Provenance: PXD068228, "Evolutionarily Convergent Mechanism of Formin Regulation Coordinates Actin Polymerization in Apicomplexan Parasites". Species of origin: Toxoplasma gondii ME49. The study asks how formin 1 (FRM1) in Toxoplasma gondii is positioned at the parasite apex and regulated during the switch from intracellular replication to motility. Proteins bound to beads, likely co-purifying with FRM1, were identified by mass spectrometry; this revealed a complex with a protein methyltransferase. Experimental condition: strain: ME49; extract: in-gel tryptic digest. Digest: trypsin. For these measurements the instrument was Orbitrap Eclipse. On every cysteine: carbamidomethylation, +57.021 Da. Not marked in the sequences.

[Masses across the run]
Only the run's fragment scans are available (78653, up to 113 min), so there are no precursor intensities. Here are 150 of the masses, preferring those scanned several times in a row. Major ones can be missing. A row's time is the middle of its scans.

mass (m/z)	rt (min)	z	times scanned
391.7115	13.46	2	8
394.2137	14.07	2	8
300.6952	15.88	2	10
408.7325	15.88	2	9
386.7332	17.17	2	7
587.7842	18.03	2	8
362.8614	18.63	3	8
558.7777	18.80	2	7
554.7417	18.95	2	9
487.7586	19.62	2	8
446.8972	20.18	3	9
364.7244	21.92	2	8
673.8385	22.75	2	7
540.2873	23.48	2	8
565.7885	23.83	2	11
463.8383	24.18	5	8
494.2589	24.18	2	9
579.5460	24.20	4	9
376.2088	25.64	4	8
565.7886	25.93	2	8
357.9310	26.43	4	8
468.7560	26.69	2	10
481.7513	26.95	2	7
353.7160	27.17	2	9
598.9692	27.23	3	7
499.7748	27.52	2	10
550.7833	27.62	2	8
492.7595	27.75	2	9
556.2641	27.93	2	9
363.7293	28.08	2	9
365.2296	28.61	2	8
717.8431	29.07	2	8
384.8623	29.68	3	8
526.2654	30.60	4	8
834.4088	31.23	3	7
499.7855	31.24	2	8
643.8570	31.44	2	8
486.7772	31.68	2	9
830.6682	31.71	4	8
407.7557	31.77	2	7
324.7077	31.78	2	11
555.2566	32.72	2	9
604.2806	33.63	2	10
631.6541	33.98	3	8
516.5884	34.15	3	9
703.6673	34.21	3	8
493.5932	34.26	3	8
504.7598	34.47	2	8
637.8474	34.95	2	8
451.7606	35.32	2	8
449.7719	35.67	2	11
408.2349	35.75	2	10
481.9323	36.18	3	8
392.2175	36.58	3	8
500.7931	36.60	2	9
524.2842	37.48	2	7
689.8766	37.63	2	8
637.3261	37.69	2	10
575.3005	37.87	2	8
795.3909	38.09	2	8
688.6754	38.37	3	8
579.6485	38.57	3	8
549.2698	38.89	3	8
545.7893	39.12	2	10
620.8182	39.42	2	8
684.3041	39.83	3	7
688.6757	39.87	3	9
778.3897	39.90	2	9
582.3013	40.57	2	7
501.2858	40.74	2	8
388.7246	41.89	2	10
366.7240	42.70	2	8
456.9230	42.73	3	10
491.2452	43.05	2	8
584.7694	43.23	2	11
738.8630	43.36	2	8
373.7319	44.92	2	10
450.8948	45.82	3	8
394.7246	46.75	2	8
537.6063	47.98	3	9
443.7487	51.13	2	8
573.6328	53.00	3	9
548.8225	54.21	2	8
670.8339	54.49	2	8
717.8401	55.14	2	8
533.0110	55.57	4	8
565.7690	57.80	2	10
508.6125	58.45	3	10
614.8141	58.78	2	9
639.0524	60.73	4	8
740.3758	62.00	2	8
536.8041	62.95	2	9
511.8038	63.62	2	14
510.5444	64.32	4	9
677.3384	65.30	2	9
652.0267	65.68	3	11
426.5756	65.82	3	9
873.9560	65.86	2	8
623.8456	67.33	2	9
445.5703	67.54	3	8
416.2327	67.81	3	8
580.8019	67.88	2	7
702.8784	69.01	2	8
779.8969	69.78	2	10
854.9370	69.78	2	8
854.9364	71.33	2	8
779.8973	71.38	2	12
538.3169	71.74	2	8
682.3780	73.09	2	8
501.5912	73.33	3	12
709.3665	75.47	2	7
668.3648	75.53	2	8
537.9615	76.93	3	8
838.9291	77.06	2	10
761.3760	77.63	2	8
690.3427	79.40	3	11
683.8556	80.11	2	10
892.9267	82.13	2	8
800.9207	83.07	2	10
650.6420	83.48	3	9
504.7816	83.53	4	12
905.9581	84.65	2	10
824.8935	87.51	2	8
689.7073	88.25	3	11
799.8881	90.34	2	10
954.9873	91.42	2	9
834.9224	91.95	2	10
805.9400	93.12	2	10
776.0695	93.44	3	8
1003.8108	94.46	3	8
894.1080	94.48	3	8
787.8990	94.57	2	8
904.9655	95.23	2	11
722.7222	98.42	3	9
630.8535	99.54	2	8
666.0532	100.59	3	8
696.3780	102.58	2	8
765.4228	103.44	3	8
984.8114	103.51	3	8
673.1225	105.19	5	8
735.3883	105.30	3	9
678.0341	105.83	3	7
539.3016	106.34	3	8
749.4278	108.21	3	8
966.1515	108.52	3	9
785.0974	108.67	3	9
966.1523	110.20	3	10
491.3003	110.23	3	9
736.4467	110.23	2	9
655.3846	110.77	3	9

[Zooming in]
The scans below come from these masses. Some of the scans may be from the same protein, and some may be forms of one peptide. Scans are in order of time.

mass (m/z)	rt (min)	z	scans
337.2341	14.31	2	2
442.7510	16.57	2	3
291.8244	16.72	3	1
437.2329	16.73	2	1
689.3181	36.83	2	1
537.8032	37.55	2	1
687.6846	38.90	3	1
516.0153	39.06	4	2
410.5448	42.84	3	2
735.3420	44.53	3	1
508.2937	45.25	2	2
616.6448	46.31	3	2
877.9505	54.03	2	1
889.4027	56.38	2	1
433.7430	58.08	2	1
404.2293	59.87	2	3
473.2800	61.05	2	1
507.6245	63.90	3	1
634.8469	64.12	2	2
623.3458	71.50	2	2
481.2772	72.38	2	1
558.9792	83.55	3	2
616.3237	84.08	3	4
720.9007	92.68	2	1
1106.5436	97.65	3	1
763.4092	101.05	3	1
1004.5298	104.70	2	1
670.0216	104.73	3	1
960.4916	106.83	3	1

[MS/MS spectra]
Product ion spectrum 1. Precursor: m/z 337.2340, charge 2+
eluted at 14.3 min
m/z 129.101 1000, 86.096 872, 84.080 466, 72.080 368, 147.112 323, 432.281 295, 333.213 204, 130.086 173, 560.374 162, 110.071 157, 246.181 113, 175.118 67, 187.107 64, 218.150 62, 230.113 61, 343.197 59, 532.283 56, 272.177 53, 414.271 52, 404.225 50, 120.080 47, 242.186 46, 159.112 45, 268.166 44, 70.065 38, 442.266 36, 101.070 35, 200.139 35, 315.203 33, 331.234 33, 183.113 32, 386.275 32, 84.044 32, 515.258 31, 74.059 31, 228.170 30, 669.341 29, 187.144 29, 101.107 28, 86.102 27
Peptide candidates: unassigned

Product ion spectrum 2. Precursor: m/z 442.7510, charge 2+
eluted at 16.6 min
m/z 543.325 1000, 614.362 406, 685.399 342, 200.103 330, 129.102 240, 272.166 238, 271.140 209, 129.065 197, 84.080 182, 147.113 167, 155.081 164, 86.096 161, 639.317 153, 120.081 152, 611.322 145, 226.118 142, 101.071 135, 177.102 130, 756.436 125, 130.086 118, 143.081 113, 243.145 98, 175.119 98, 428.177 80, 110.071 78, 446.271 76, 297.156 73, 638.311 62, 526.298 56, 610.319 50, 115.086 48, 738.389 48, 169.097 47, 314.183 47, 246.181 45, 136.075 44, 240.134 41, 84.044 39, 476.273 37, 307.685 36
Peptide candidates:
1. GAAAAPSAIR | 99%
Ions assigned: {"L/I immonium": 86.096, "a2": 101.071, "int(AA-CO)": 115.086, "b2": 129.065, "int(AA)": 143.081, "int(AP)": 169.097, "y1": 175.119, "b3": 200.103, "int(AAP)": 240.134, "a4": 243.145, "b4": 271.140, "y5(2+)": 272.166, "y6(2+)": 307.685, "y4": 446.271, "y5-NH3": 526.298, "y5": 543.325, "y6": 614.362, "y7": 685.399, "y8": 756.436}

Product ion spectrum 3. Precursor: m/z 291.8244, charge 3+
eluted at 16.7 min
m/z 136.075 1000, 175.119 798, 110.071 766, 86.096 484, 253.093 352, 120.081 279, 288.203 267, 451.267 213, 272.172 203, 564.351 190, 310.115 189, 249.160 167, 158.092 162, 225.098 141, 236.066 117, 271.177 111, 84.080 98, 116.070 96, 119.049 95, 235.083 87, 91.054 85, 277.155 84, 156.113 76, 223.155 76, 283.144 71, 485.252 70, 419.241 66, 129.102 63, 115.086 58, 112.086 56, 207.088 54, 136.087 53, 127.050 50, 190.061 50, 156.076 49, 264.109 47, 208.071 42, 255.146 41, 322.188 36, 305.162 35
Peptide candidates:
1. GDHIYIR | 99%
Ions assigned: {"L/I immonium": 86.096, "H immonium": 110.071, "R-NH3 immonium": 112.086, "Y immonium": 136.075, "y1-NH3": 158.092, "y1": 175.119, "int(DH-CO)": 225.098, "int(IY-CO)": 249.160, "int(DH)": 253.093, "y2-NH3": 271.177, "int(IY)": 277.155, "y2": 288.203, "b3": 310.115, "y3": 451.267, "y4": 564.351}

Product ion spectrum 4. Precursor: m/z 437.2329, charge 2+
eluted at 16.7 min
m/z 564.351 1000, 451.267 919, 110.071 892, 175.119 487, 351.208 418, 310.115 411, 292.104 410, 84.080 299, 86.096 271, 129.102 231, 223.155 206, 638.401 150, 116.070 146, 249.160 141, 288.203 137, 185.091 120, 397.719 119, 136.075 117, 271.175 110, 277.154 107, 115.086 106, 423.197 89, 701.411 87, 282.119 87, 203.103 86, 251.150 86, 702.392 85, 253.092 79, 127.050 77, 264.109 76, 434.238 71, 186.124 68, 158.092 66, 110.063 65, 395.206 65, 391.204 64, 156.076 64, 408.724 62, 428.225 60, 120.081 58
The same neutral mass as scan 3, at another charge and at about the same time. Shared peaks include scan 3's b3, y1, y2, y3 and y4.
Peptide candidates:
1. GDHIYIR | 99%
Ions assigned: {"L/I immonium": 86.096, "H immonium": 110.071, "Y immonium": 136.075, "y1-NH3": 158.092, "y1": 175.119, "int(HI-CO)": 223.155, "int(IY-CO)": 249.160, "int(HI)": 251.150, "int(DH)": 253.092, "y2-NH3": 271.175, "int(IY)": 277.154, "a3": 282.119, "y2": 288.203, "b3-H2O": 292.104, "b3": 310.115, "y5(2+)": 351.208, "a4": 395.206, "y6(2+)": 408.724, "b4": 423.197, "precursor-H2O(2+)": 428.225, "y3-NH3": 434.238, "y3": 451.267, "y4": 564.351, "y5": 701.411}

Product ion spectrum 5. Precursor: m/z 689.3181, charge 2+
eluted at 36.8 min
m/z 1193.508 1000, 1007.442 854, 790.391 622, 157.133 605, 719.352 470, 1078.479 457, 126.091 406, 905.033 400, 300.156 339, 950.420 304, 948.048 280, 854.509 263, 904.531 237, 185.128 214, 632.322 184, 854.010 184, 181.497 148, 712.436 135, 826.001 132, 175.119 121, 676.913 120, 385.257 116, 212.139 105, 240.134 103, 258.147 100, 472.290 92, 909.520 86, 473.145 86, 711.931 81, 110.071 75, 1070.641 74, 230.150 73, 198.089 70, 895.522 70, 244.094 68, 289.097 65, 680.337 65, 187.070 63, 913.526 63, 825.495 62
Peptide candidates:
1. AIDAGCASCSPLR | 99%
Ions assigned: {"a2": 157.133, "y1": 175.119, "b2": 185.128, "int(DA)": 187.070, "int(DAG)": 244.094, "int(AGC)": 289.097, "b3": 300.156, "y3": 385.257, "y4": 472.290, "y5": 632.322, "y6": 719.352, "y7": 790.391, "y8": 950.420, "y9": 1007.442, "y10": 1078.479, "y11": 1193.508}

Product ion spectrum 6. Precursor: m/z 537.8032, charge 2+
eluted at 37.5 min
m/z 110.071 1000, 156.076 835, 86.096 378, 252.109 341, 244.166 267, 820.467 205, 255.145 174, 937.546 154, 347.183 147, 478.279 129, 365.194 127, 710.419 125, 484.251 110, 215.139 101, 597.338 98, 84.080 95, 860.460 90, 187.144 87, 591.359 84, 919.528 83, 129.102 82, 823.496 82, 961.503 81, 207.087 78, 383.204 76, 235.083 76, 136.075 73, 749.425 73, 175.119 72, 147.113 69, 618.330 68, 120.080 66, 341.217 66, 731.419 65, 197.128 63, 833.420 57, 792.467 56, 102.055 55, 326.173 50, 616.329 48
Peptide candidates:
1. HNLLLTGAVH | 90%
Ions assigned: {"L/I immonium": 86.096, "H immonium": 110.071, "y1": 156.076, "int(LT-CO)": 187.144, "int(LT-H2O)": 197.128, "int(LT)": 215.139, "b2-NH3": 235.083, "b2": 252.109, "y2": 255.145, "int(NLL)": 341.217, "b3-H2O": 347.183, "b3": 365.194, "y4": 383.204, "b4": 478.279, "y5": 484.251, "b5": 591.359, "y6": 597.338, "y7": 710.419, "b7-H2O": 731.419, "b7": 749.425, "a8": 792.467, "b8": 820.467, "y8": 823.496, "b9": 919.528, "y9": 937.546}

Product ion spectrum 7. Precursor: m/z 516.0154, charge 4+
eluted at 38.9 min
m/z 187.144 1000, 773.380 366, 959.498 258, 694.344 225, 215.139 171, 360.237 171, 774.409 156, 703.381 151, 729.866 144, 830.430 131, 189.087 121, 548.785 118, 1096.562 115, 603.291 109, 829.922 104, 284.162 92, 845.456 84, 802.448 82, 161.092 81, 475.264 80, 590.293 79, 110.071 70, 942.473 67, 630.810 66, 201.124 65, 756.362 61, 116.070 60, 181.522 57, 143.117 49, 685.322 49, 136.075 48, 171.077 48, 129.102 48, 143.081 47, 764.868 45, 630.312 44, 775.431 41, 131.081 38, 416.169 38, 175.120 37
Peptide candidates:
1. TISTLSAGAYHNAAIDDKGR | 99%
Ions assigned: {"H immonium": 110.071, "Y immonium": 136.075, "int(AA)": 143.081, "int(ST-CO)": 161.092, "int(ST-H2O)": 171.077, "y1": 175.120, "a2": 187.144, "int(ST)": 189.087, "int(IS)": 201.124, "b2": 215.139, "b3-H2O": 284.162, "y3": 360.237, "y4": 475.264, "y10(2+)": 548.785, "y5": 590.293, "y11(2+)": 630.312, "y11(2+) M+1": 630.810, "y13(2+)": 694.344, "y6": 703.381, "y14(2+)": 729.866, "y15-NH3(2+)": 764.868, "y15(2+)": 773.380, "y7": 774.409, "b9": 802.448, "y16(2+)": 829.922, "y16(2+) M+1": 830.430, "y8": 845.456, "y9-NH3": 942.473, "y9": 959.498, "y10": 1096.562}

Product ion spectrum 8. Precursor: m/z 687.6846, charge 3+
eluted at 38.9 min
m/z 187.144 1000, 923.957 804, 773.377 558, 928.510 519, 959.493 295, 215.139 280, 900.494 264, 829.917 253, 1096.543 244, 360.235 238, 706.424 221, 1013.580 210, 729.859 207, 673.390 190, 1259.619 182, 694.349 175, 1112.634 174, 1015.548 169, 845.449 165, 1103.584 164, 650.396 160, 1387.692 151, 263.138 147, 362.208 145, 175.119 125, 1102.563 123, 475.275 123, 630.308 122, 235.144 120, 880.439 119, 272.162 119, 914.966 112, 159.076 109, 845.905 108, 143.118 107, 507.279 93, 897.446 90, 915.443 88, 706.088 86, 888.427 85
Same neutral mass as scan 7, at another charge and at about the same time. Shared peaks include scan 7's y8, y9, y10, y11(2+), y13(2+), y14(2+), y15(2+) and y16(2+).
Peptide candidates:
1. TISTLSAGAYHNAAIDDKGR | 99%
Ions assigned: {"int(SA)": 159.076, "y1": 175.119, "a2": 187.144, "b2": 215.139, "int(LSA)": 272.162, "y3": 360.235, "y11(2+)": 630.308, "y13(2+)": 694.349, "y14(2+)": 729.859, "y15(2+)": 773.377, "y16(2+)": 829.917, "y8": 845.449, "y17(2+)": 880.439, "y18-H2O(2+)": 914.966, "b18(2+)": 915.443, "y18(2+)": 923.957, "y9": 959.493, "y10": 1096.543, "b11": 1102.563, "y11": 1259.619, "y13": 1387.692}

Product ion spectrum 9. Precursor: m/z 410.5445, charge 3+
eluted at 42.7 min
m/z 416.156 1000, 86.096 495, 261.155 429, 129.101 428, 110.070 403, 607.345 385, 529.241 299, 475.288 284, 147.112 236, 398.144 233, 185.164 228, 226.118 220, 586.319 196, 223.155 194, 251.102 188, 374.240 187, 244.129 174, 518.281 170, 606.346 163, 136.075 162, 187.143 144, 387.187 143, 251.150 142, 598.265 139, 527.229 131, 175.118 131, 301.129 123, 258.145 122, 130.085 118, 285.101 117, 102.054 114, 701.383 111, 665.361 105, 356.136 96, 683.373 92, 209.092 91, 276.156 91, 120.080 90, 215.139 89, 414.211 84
Peptide candidates:
1. DYHIPETLNK | 99%
Ions assigned: {"L/I immonium": 86.096, "E immonium": 102.054, "H immonium": 110.070, "y1-H2O": 129.101, "y1-NH3": 130.085, "Y immonium": 136.075, "y1": 147.112, "int(TL-CO)": 187.143, "int(TL)": 215.139, "int(HI-CO)": 223.155, "y2-NH3": 244.129, "a2": 251.102, "int(HI)": 251.150, "y2": 261.155, "int(YH)": 301.129, "y3": 374.240, "b3-H2O": 398.144, "int(YHI)": 414.211, "b3": 416.156, "y4": 475.288, "b4": 529.241, "y5-H2O": 586.319, "y6-H2O": 683.373, "y6": 701.383}

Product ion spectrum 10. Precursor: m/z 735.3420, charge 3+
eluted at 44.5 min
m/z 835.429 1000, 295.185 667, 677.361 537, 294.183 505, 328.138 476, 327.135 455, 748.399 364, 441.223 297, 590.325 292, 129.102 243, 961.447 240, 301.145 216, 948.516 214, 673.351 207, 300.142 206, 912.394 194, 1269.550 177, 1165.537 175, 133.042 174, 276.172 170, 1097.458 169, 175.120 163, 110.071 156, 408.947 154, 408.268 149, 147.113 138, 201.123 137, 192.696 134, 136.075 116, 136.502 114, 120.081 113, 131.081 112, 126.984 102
Peptide candidates:
1. SACALAHSGGPSCLSASSGLASR | 90%
Ions assigned: {"H immonium": 110.071, "a2": 131.081, "C(cam) immonium": 133.042, "y1": 175.120, "y6": 590.325, "y7": 677.361, "y8": 748.399, "y9": 835.429, "y10": 948.516}

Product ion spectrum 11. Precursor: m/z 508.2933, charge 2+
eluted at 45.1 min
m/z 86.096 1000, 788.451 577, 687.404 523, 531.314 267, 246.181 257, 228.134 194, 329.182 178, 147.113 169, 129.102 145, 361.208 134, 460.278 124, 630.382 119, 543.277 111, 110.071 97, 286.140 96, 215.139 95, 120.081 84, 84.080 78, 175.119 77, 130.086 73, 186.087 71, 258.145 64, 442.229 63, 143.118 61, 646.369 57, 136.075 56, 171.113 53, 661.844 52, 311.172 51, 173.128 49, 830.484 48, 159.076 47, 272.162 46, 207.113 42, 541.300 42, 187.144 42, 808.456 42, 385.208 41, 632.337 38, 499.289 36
Peptide candidates:
1. GGITGVAVDVK | 99%
Ions assigned: {"K-NH3 immonium": 84.080, "L/I immonium": 86.096, "y1-H2O": 129.102, "y1-NH3": 130.086, "int(GI-CO)": 143.118, "y1": 147.113, "int(TG)": 159.076, "int(GI)": 171.113, "int(IT-CO)": 187.144, "int(IT)": 215.139, "b3": 228.134, "y2": 246.181, "int(TGV)": 258.145, "int(GIT)": 272.162, "int(AVD)": 286.140, "b4-H2O": 311.172, "b4": 329.182, "y3": 361.208, "int(VAVD)": 385.208, "y4": 460.278, "precursor-H2O(2+)": 499.289, "y5": 531.314, "y6": 630.382, "y7": 687.404, "y8": 788.451}

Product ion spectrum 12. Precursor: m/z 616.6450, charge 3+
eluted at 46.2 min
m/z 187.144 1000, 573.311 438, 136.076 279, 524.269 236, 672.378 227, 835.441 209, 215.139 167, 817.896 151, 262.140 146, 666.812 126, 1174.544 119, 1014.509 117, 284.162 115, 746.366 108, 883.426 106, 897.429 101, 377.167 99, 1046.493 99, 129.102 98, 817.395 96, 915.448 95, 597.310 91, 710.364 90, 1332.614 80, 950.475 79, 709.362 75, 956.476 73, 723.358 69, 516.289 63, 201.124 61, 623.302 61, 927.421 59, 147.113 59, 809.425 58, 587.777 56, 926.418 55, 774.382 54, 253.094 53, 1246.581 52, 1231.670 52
Relative to scan 8, this peptide measures about 213.12 Da lighter. The peaks in common include that scan's b2. Moved by the same mass, divided by the ion's charge: that scan's y3 to 147.113 (y1 here), y9 to 746.366 (y7 here), y10 to 883.426 (y8 here), y11 to 1046.493 (y9 here), y13(2+) to 587.777 (y11(2+) here).
Peptide candidates:
1. TISTLSAGAYHNAAIDDK | 99%
Ions assigned: {"y1-H2O": 129.102, "Y immonium": 136.076, "y1": 147.113, "a2": 187.144, "int(IS)": 201.124, "b2": 215.139, "y2": 262.140, "b3-H2O": 284.162, "y3": 377.167, "y11(2+)": 587.777, "y12(2+)": 623.302, "y13(2+)": 666.812, "y14(2+)": 723.358, "y7": 746.366, "y16(2+)": 817.395, "y16(2+) M+1": 817.896, "y8": 883.426, "y9": 1046.493, "y11": 1174.544, "y13": 1332.614}
Probably co-isolated: ADESSKPVTVYVGNINR, charge 3, m/z 616.99; its peaks: y4 516.289, y5 573.311, y6 672.378, y7 835.441, b9 915.448, b10 1014.509

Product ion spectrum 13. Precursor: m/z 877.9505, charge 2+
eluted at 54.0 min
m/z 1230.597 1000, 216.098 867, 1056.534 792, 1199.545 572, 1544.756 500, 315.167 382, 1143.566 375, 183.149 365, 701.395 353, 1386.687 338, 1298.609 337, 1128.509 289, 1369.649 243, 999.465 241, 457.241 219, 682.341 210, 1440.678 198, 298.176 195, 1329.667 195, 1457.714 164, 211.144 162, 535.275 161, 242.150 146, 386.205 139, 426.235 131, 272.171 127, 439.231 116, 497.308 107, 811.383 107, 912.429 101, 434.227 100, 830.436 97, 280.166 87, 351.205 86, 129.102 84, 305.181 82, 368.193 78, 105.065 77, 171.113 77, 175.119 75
Peptide candidates:
1. PISAGVSSPEEPAASLSR | 99%
Ions assigned: {"y1": 175.119, "a2": 183.149, "b2": 211.144, "b3-H2O": 280.166, "b3": 298.176, "b4-H2O": 351.205, "b5": 426.235, "y7": 701.395, "y8": 830.436, "y10": 1056.534, "y11": 1143.566, "y12": 1230.597, "y13": 1329.667, "y14-NH3": 1369.649, "y14": 1386.687, "y15": 1457.714, "y16": 1544.756}
Probably co-isolated: SQVAAVAESTEFTEASK, charge 2, m/z 877.93; its peaks: b2 216.098, y3 305.181, b3 315.167, b4 386.205, y4 434.227, b5 457.241, y5 535.275, y6 682.341, y7 811.383, y8 912.429, y9 999.465, y10 1128.509, y11 1199.545, y12 1298.609, y14 1440.678

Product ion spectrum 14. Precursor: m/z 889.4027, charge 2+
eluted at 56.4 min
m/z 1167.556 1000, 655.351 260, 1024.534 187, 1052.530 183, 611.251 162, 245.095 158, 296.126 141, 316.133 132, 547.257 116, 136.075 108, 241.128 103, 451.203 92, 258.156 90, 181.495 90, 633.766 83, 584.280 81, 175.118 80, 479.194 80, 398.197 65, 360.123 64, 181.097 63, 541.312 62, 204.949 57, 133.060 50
Peptide candidates:
1. TRPSVNPNWDPM(ox)AYN | 99%
Ions assigned: {"y1": 133.060, "Y immonium": 136.075, "b2-NH3": 241.128, "int(PM(ox))": 245.095, "b2": 258.156, "y2": 296.126, "int(PM(ox)A)": 316.133, "int(DPM(ox))": 360.123, "int(PM(ox)AY)": 479.194, "b5": 541.312, "b10(2+)": 584.280, "y5": 611.251, "b6": 655.351, "a9": 1024.534, "b9": 1052.530, "b10": 1167.556}

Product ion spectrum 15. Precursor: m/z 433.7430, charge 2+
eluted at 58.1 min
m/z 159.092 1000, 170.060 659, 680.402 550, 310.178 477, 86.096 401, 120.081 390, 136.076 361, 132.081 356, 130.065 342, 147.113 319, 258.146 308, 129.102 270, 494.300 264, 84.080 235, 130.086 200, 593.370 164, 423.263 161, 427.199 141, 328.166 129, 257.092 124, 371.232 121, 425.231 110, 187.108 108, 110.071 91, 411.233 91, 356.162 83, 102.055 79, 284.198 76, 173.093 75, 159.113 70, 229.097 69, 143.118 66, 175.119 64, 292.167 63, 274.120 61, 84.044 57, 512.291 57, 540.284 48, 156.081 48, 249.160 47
Peptide candidates:
1. WSVALYK | 99%
Ions assigned: {"K-NH3 immonium": 84.080, "L/I immonium": 86.096, "y1-H2O": 129.102, "y1-NH3": 130.086, "Y immonium": 136.076, "y1": 147.113, "W immonium": 159.092, "int(SV-CO)": 159.113, "int(SV)": 187.108, "int(SVA)": 258.146, "b2": 274.120, "int(VAL)": 284.198, "y2-H2O": 292.167, "y2": 310.178, "int(SVAL)": 371.232, "y3": 423.263, "precursor-NH3(2+)": 425.231, "y4": 494.300, "y5": 593.370, "y6": 680.402}

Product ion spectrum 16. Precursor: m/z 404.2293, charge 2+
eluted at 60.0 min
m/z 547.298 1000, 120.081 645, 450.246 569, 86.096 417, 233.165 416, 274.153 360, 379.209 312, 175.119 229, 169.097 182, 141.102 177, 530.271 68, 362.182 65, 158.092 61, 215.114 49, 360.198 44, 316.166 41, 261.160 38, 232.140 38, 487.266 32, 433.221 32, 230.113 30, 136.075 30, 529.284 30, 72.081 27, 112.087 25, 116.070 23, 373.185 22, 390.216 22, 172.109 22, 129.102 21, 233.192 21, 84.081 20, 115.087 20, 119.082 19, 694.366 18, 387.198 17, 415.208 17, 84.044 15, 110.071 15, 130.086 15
Peptide candidates:
1. LFPAFGR | 99%
Ions assigned: {"L/I immonium": 86.096, "R-NH3 immonium": 112.087, "F immonium": 120.081, "int(PA-CO)": 141.102, "y1-NH3": 158.092, "int(PA)": 169.097, "y1": 175.119, "y2-NH3": 215.114, "y2": 232.140, "a2": 233.165, "b2": 261.160, "y5(2+)": 274.153, "int(FPA)": 316.166, "y3-NH3": 362.182, "int(PAFG)": 373.185, "y3": 379.209, "y4-NH3": 433.221, "y4": 450.246, "y5-NH3": 530.271, "y5": 547.298, "y6": 694.366}

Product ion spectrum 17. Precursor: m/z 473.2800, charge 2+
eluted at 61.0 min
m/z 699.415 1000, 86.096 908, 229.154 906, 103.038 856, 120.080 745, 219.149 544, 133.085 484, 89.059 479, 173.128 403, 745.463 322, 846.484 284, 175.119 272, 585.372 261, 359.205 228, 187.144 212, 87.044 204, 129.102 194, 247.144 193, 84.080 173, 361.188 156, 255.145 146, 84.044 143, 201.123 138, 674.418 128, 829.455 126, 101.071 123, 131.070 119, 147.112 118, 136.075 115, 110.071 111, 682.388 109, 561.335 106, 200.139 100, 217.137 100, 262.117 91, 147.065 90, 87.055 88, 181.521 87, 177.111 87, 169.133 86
Peptide candidates:
1. VFNLISPR | 99%
Ions assigned: {"L/I immonium": 86.096, "N immonium": 87.055, "F immonium": 120.080, "int(IS-CO)": 173.128, "y1": 175.119, "int(IS)": 201.123, "a2": 219.149, "b2": 247.144, "y2-NH3": 255.145, "int(FN)": 262.117, "y3": 359.205, "b3": 361.188, "y5": 585.372, "y6-NH3": 682.388, "y6": 699.415, "y7-NH3": 829.455, "y7": 846.484}

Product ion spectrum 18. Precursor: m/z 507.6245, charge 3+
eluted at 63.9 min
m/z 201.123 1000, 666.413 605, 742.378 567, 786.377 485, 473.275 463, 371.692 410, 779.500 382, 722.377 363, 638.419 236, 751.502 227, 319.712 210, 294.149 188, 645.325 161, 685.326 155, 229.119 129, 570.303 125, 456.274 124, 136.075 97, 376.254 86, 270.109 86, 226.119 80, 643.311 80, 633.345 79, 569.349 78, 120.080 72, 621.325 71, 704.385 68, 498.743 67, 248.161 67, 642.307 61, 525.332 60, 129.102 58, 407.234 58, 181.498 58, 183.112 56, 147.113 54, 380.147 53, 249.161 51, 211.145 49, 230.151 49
Peptide candidates:
1. LWRPILPGDPQTK | 99%
Ions assigned: {"y1-H2O": 129.102, "y1": 147.113, "int(PI)": 211.145, "int(PQ)": 226.119, "y2-H2O": 230.151, "y2": 248.161, "int(PGD)": 270.109, "y7(2+)": 371.692, "b3": 456.274, "y4": 473.275, "a5": 638.419, "y6": 645.325, "b5": 666.413, "y7": 742.378, "a6": 751.502, "b6": 779.500}

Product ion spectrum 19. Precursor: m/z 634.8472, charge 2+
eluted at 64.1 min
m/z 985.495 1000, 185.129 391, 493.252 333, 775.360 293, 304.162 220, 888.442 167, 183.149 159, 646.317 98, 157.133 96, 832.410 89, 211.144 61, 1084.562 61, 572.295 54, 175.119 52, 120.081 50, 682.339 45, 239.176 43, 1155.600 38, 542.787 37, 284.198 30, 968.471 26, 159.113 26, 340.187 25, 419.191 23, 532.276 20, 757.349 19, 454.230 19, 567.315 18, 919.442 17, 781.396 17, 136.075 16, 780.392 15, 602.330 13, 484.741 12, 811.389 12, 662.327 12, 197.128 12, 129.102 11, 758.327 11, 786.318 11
Peptide candidates:
1. IAVPIENIDER | 99%
Ions assigned: {"a2": 157.133, "y1": 175.119, "int(PI-CO)": 183.149, "b2": 185.129, "int(VP)": 197.128, "int(PI)": 211.144, "b3": 284.198, "y2": 304.162, "int(PIE)": 340.187, "y3": 419.191, "int(PIEN)": 454.230, "y8-NH3(2+)": 484.741, "y8(2+)": 493.252, "y4": 532.276, "y9(2+)": 542.787, "int(PIENI)": 567.315, "y5": 646.317, "int(PIENID)": 682.339, "y6-H2O": 757.349, "y6-NH3": 758.327, "y6": 775.360, "y7": 888.442, "y8-NH3": 968.471, "y8": 985.495, "y9": 1084.562, "y10": 1155.600}

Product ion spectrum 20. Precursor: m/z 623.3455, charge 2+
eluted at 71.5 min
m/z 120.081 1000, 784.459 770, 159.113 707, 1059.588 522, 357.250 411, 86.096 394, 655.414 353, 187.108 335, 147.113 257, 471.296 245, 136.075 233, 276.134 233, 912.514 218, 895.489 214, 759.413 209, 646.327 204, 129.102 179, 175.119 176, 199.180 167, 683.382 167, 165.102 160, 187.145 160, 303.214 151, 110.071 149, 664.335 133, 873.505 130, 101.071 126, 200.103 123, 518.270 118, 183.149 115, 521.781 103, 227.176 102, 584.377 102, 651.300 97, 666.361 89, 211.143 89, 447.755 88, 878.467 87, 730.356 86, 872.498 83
Peptide candidates:
1. SVFQEALNPIK | 99%
Ions assigned: {"L/I immonium": 86.096, "Q immonium": 101.071, "F immonium": 120.081, "y1-H2O": 129.102, "y1": 147.113, "a2": 159.113, "int(PI-CO)": 183.149, "b2": 187.108, "int(PI)": 211.143, "int(FQ)": 276.134, "y3": 357.250, "y8-H2O(2+)": 447.755, "y4": 471.296, "y9-NH3(2+)": 521.781, "y5": 584.377, "y6": 655.414, "y7": 784.459, "y8-NH3": 895.489, "y8": 912.514, "y9": 1059.588}
Probably co-isolated: ILAQLAQQQLLQNQTR, charge 3, m/z 622.69; its peaks: y1 175.119, b2 227.176, y4 518.270, y5 646.327, y6 759.413, y7 872.498

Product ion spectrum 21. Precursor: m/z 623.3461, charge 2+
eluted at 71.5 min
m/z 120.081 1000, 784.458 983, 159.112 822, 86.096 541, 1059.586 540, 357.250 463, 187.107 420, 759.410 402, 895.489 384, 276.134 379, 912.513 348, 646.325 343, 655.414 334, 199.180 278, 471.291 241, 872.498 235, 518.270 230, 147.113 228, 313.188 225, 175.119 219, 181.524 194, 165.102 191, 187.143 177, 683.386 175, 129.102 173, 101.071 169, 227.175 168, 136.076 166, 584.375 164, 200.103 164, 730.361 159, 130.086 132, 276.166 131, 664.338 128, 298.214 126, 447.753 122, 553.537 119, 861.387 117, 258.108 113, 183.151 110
The same precursor as scan 20 and at about the same time. The peaks in common include scan 20's y1, y3, y4, y5, y6, y7, y8 and y9.
Peptide candidates:
1. SVFQEALNPIK | 99%
Ions assigned: {"L/I immonium": 86.096, "Q immonium": 101.071, "F immonium": 120.081, "y1-H2O": 129.102, "y1-NH3": 130.086, "y1": 147.113, "a2": 159.112, "b2": 187.107, "int(QE)": 258.108, "int(FQ)": 276.134, "y3": 357.250, "y8-H2O(2+)": 447.753, "y4": 471.291, "y5": 584.375, "y6": 655.414, "y7": 784.458, "y8-NH3": 895.489, "y8": 912.513, "y9": 1059.586}
Probably co-isolated: ILAQLAQQQLLQNQTR, charge 3, m/z 622.69; its peaks: y1 175.119, b2 227.175, y2 276.166, b3 298.214, y4 518.270, y5 646.325, y6 759.410, y7 872.498

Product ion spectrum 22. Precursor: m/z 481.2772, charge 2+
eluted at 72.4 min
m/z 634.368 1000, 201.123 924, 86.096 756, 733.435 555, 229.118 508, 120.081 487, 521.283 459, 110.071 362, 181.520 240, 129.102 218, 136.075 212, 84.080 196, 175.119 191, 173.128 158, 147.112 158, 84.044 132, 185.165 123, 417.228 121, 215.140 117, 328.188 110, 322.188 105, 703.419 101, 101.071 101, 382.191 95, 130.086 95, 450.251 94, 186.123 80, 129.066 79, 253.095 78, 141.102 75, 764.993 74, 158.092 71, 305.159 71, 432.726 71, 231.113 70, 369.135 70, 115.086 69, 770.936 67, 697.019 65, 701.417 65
Peptide candidates:
1. DLVLAQFR | 99%
Ions assigned: {"Q-NH3 immonium": 84.044, "L/I immonium": 86.096, "Q immonium": 101.071, "F immonium": 120.081, "y1-NH3": 158.092, "y1": 175.119, "a2": 201.123, "b2": 229.118, "y2-NH3": 305.159, "y2": 322.188, "b3": 328.188, "y3": 450.251, "y4": 521.283, "y5": 634.368, "y6": 733.435}

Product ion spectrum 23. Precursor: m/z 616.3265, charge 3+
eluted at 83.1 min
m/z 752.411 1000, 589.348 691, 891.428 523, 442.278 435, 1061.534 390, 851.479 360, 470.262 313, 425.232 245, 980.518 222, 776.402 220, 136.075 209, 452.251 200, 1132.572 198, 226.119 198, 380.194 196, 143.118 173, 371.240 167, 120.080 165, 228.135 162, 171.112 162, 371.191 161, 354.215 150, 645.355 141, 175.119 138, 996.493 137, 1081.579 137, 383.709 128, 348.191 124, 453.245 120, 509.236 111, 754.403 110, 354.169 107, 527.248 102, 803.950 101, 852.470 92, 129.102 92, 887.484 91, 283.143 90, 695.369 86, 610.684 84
Peptide candidates:
1. QEIVPQATEVYFAPVR | 99%
Ions assigned: {"F immonium": 120.080, "Y immonium": 136.075, "y1": 175.119, "int(PQ)": 226.119, "b3-NH3": 354.169, "y3-NH3": 354.215, "b3": 371.191, "y3": 371.240, "y4": 442.278, "b4-H2O": 452.251, "b4": 470.262, "int(PQATE)": 527.248, "y5": 589.348, "b6": 695.369, "y6": 752.411, "y7": 851.479, "y8": 980.518, "b9": 996.493, "y9": 1081.579}

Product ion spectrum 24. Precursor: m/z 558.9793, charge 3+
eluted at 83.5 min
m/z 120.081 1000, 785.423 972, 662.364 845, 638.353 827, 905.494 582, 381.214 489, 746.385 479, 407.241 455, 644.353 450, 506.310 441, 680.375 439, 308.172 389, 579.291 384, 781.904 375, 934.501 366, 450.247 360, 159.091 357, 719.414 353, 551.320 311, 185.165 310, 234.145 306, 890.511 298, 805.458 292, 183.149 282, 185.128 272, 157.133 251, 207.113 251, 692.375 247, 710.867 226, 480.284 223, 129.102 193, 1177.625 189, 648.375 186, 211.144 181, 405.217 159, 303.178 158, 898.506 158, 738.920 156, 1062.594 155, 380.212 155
Peptide candidates:
1. AVHVVSSPLFSAVFSK | 99%
Ions assigned: {"F immonium": 120.081, "y1-H2O": 129.102, "int(PL-CO)": 183.149, "int(PL)": 211.144, "y2": 234.145, "b3": 308.172, "b8-H2O(2+)": 380.212, "y3": 381.214, "int(FSAV)": 405.217, "b4": 407.241, "y4": 480.284, "b5": 506.310, "y5": 551.320, "y6": 638.353, "b7-H2O": 662.364, "b7": 680.375, "y7": 785.423, "b9": 890.511, "y8": 898.506}
Probably co-isolated: LAAGWDKELLEFGAR, charge 3, m/z 559.30; its peaks: b2 185.128, y3 303.178, y4 450.247, y5 579.291, y6 692.375, y7 805.458, y8 934.501, y9 1062.594, y10 1177.625

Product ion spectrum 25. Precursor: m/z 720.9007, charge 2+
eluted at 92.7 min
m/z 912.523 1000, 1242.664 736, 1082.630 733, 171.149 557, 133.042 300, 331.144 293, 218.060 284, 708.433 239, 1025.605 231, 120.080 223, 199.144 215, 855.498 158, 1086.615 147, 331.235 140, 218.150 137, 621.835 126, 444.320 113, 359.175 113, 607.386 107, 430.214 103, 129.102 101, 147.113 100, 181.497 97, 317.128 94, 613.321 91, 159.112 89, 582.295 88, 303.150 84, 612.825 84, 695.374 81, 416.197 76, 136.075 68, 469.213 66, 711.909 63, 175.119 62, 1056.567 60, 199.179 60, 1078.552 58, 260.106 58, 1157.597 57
Peptide candidates:
1. VVCGLGFTYLLAK | 99%
Ions assigned: {"F immonium": 120.080, "y1-H2O": 129.102, "C(cam) immonium": 133.042, "Y immonium": 136.075, "y1": 147.113, "a2": 171.149, "b2": 199.144, "int(CG)": 218.060, "y2": 218.150, "int(VC)": 260.106, "int(VCG)": 317.128, "int(CGL)": 331.144, "y3": 331.235, "b3": 359.175, "b4": 416.197, "int(VCGL)": 430.214, "y4": 444.320, "y5": 607.386, "y11-H2O(2+)": 612.825, "y11-NH3(2+)": 613.321, "y11(2+)": 621.835, "y6": 708.433, "y7": 855.498, "y8": 912.523, "y9": 1025.605, "y10": 1082.630, "y11": 1242.664}

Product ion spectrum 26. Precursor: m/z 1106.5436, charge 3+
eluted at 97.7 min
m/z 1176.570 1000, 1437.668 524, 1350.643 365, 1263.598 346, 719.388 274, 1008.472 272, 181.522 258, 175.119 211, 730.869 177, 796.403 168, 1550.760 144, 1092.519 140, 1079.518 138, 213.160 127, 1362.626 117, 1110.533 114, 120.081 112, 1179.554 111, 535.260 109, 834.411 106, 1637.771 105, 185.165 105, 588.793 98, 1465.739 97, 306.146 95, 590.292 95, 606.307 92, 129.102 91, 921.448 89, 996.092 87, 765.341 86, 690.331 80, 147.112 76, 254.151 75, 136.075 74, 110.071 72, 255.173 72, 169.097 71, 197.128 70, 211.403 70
Peptide candidates:
1. VISPDFHPASASLSSLASLSSSPASSDLASLCR | 90%
Ions assigned: {"H immonium": 110.071, "F immonium": 120.081, "int(PA)": 169.097, "y1": 175.119, "a2": 185.165, "b2": 213.160, "y4": 535.260, "y11(2+)": 588.793, "y5": 606.307, "y6": 719.388, "b7": 796.403, "y7": 834.411, "y8": 921.448, "y9": 1008.472, "y10": 1079.518, "y11": 1176.570, "y12": 1263.598, "y13": 1350.643, "y14": 1437.668, "y15": 1550.760, "y16": 1637.771}

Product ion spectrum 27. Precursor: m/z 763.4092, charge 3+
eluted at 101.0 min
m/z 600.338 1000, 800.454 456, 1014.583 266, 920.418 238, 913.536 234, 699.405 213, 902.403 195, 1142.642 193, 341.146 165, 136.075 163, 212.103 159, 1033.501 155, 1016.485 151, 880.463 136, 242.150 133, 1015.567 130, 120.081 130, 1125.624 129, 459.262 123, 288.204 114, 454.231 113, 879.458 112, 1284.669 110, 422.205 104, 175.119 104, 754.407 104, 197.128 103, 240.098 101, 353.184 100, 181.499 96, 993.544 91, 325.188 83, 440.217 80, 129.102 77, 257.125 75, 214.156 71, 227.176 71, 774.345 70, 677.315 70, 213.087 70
Peptide candidates:
1. QQLSYGDQLLQTLTVPNELK | 99%
Ions assigned: {"y1-H2O": 129.102, "Y immonium": 136.075, "int(VP)": 197.128, "int(PN)": 212.103, "int(QL-CO)": 214.156, "int(LL)": 227.176, "b2-NH3": 240.098, "int(QL)": 242.150, "b2": 257.125, "int(PNE)": 341.146, "b3-NH3": 353.184, "b4-NH3": 440.217, "int(PNEL)": 454.231, "y5": 600.338, "y6": 699.405, "b7-H2O": 774.345, "y7": 800.454, "b8-H2O": 902.403, "y8": 913.536, "b8": 920.418, "y9": 1014.583, "b9": 1033.501, "y10-NH3": 1125.624, "y10": 1142.642}

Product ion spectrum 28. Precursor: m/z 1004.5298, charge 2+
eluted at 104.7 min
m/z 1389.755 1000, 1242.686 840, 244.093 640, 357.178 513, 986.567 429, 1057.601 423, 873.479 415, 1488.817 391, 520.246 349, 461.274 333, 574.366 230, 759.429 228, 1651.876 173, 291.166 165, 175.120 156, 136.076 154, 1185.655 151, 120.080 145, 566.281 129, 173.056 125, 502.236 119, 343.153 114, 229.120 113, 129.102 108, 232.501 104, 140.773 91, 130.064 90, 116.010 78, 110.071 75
Peptide candidates:
1. DGALYVFGQAINGQLGLGSK | 99%
Ions assigned: {"F immonium": 120.080, "y1-H2O": 129.102, "Y immonium": 136.076, "b2": 173.056, "b3": 244.093, "y3": 291.166, "b4": 357.178, "y5": 461.274, "b5-H2O": 502.236, "b5": 520.246, "y6": 574.366, "y8": 759.429, "y9": 873.479, "y10": 986.567, "y11": 1057.601, "y12": 1185.655, "y13": 1242.686, "y14": 1389.755, "y15": 1488.817, "y16": 1651.876}

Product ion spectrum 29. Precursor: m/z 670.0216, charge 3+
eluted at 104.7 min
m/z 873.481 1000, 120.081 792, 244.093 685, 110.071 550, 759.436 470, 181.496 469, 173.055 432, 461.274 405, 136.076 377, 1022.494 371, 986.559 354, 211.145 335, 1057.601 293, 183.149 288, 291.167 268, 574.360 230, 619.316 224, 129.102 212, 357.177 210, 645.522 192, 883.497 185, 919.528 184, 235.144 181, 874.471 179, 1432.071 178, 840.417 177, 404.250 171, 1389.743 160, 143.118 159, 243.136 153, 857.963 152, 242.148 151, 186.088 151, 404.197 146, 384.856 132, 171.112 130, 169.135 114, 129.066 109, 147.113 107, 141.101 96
The same neutral mass as scan 28, at another charge and at about the same time. Shared peaks include that scan's y3, y5, y6, y8, y9, y10, y11 and y14.
Peptide candidates:
1. DGALYVFGQAINGQLGLGSK | 99%
Ions assigned: {"F immonium": 120.081, "int(GA)": 129.066, "y1-H2O": 129.102, "Y immonium": 136.076, "int(LG-CO)": 143.118, "y1": 147.113, "int(LG)": 171.112, "b2": 173.055, "int(GQ)": 186.088, "int(QL)": 242.148, "b3": 244.093, "y3": 291.167, "b4": 357.177, "y4": 404.250, "y5": 461.274, "y6": 574.360, "b6": 619.316, "y8": 759.436, "y9": 873.481, "y17-NH3(2+)": 874.471, "y10": 986.559, "b10": 1022.494, "y11": 1057.601, "y14": 1389.743}

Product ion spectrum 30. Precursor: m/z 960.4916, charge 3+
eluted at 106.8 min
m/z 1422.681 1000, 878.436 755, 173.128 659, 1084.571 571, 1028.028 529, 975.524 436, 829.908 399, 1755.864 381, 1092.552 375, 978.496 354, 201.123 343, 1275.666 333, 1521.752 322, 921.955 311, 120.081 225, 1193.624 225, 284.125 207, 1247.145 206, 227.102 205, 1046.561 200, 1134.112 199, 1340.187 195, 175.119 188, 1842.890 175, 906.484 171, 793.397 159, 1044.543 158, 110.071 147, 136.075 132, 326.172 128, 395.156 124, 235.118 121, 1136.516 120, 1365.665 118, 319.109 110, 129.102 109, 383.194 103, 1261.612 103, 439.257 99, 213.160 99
Peptide candidates:
1. SLEGPEVLVLSPHVGCIGELFQNASAR | 99%
Ions assigned: {"H immonium": 110.071, "F immonium": 120.081, "a2": 173.128, "y1": 175.119, "b2": 201.123, "int(VL)": 213.160, "int(PE)": 227.102, "int(PH)": 235.118, "int(EGP)": 284.125, "int(PEV)": 326.172, "int(GPEV)": 383.194, "int(PEVL)": 439.257, "y7": 793.397, "y15(2+)": 829.908, "y16(2+)": 878.436, "y8": 906.484, "y17(2+)": 921.955, "y18(2+)": 978.496, "y19(2+)": 1028.028, "y20(2+)": 1084.571, "y10": 1092.552, "y21(2+)": 1134.112, "y23(2+)": 1247.145, "y24(2+)": 1275.666, "y25(2+)": 1340.187, "y12": 1365.665, "y13": 1422.681, "y14": 1521.752, "y16": 1755.864, "y17": 1842.890}

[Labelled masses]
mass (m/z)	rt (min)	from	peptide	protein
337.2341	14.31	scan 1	unknown	-
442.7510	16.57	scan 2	GAAAAPSAIR	Myosin H (A0A125YQD4)
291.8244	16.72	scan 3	GDHIYIR	Myosin H (A0A125YQD4)
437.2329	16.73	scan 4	GDHIYIR	Myosin H (A0A125YQD4)
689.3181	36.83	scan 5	AIDAGCASCSPLR	Phosphodiesterase (A0A125YIU9)
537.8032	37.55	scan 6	HNLLLTGAVH	Uncharacterized protein (S8GBG4)
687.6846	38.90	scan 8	TISTLSAGAYHNAAIDDKGR	Myosin H (A0A125YQD4)
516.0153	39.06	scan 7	TISTLSAGAYHNAAIDDKGR	Myosin H (A0A125YQD4)
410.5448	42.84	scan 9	DYHIPETLNK	Ser/Thr phosphatase family protein (S8EUK0)
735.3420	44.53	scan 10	SACALAHSGGPSCLSASSGLASR	Phosphodiesterase (A0A125YIU9)
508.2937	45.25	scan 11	GGITGVAVDVK	Myosin H (A0A125YQD4)
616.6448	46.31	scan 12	TISTLSAGAYHNAAIDDK	Myosin H (A0A125YQD4)
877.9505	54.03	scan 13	PISAGVSSPEEPAASLSR	Sodium:neurotransmitter symporter family protein (S8GH43)
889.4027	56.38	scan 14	TRPSVNPNWDPM(ox)AYN	Myosin H (A0A125YQD4)
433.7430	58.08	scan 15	WSVALYK	Ser/Thr phosphatase family protein (S8EUK0)
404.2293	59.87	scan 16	LFPAFGR	Uncharacterized protein (S8GBG4)
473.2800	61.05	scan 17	VFNLISPR	Sodium:neurotransmitter symporter family protein (S8GH43)
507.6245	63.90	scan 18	LWRPILPGDPQTK	Ser/Thr phosphatase family protein (S8EUK0)
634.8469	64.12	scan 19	IAVPIENIDER	Myosin H (A0A125YQD4)
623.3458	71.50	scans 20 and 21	SVFQEALNPIK	Phosphodiesterase (A0A125YIU9)
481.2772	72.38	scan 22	DLVLAQFR	Phosphodiesterase (A0A125YIU9)
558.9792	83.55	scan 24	AVHVVSSPLFSAVFSK	Myosin H (A0A125YQD4)
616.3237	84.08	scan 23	QEIVPQATEVYFAPVR	Myosin H (A0A125YQD4)
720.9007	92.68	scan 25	VVCGLGFTYLLAK	Myosin H (A0A125YQD4)
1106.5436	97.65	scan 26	VISPDFHPASASLSSLASLSSSPASSDLASLCR	Ser/Thr phosphatase family protein (S8EUK0)
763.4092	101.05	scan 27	QQLSYGDQLLQTLTVPNELK	Phosphodiesterase (A0A125YIU9)
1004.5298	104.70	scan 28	DGALYVFGQAINGQLGLGSK	Myosin H (A0A125YQD4)
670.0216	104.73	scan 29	DGALYVFGQAINGQLGLGSK	Myosin H (A0A125YQD4)
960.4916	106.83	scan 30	SLEGPEVLVLSPHVGCIGELFQNASAR	Phosphodiesterase (A0A125YIU9)

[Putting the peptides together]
- Scans 2, 3, 4, 7, 8, 11, 12, 14, 19, 23, 24, 25, 28 and 29: 11 peptides of Myosin H (TGME49_243250, A0A125YQD4). These scans cover residues 1223-1238, 1248-1267, 1274-1280, 1306-1338, 1344-1354, 1406-1416, 1462-1477 and 1489-1513 of its 1513 residues.
- Scans 5, 10, 20, 21, 22, 27 and 30: 6 peptides of Phosphodiesterase (TGME49_293000, A0A125YIU9). These scans cover residues 737-763, 874-886, 1088-1098, 1206-1228, 1356-1375 and 1843-1850 of its 2238 residues.
- Scans 6 and 16: 2 peptides of Uncharacterized protein (TGME49_316255, S8GBG4). These scans cover residues 13-19 and 77-86 of its 86 residues.
- Scans 9, 15, 18 and 26: 4 peptides of Ser/Thr phosphatase family protein (TGME49_226072, S8EUK0). These scans cover residues 424-453 and 581-613 of its 810 residues.
- Scans 13 and 17: 2 peptides of Sodium:neurotransmitter symporter family protein (TGME49_264870, S8GH43). These scans cover residues 2-19 and 289-296 of its 1037 residues.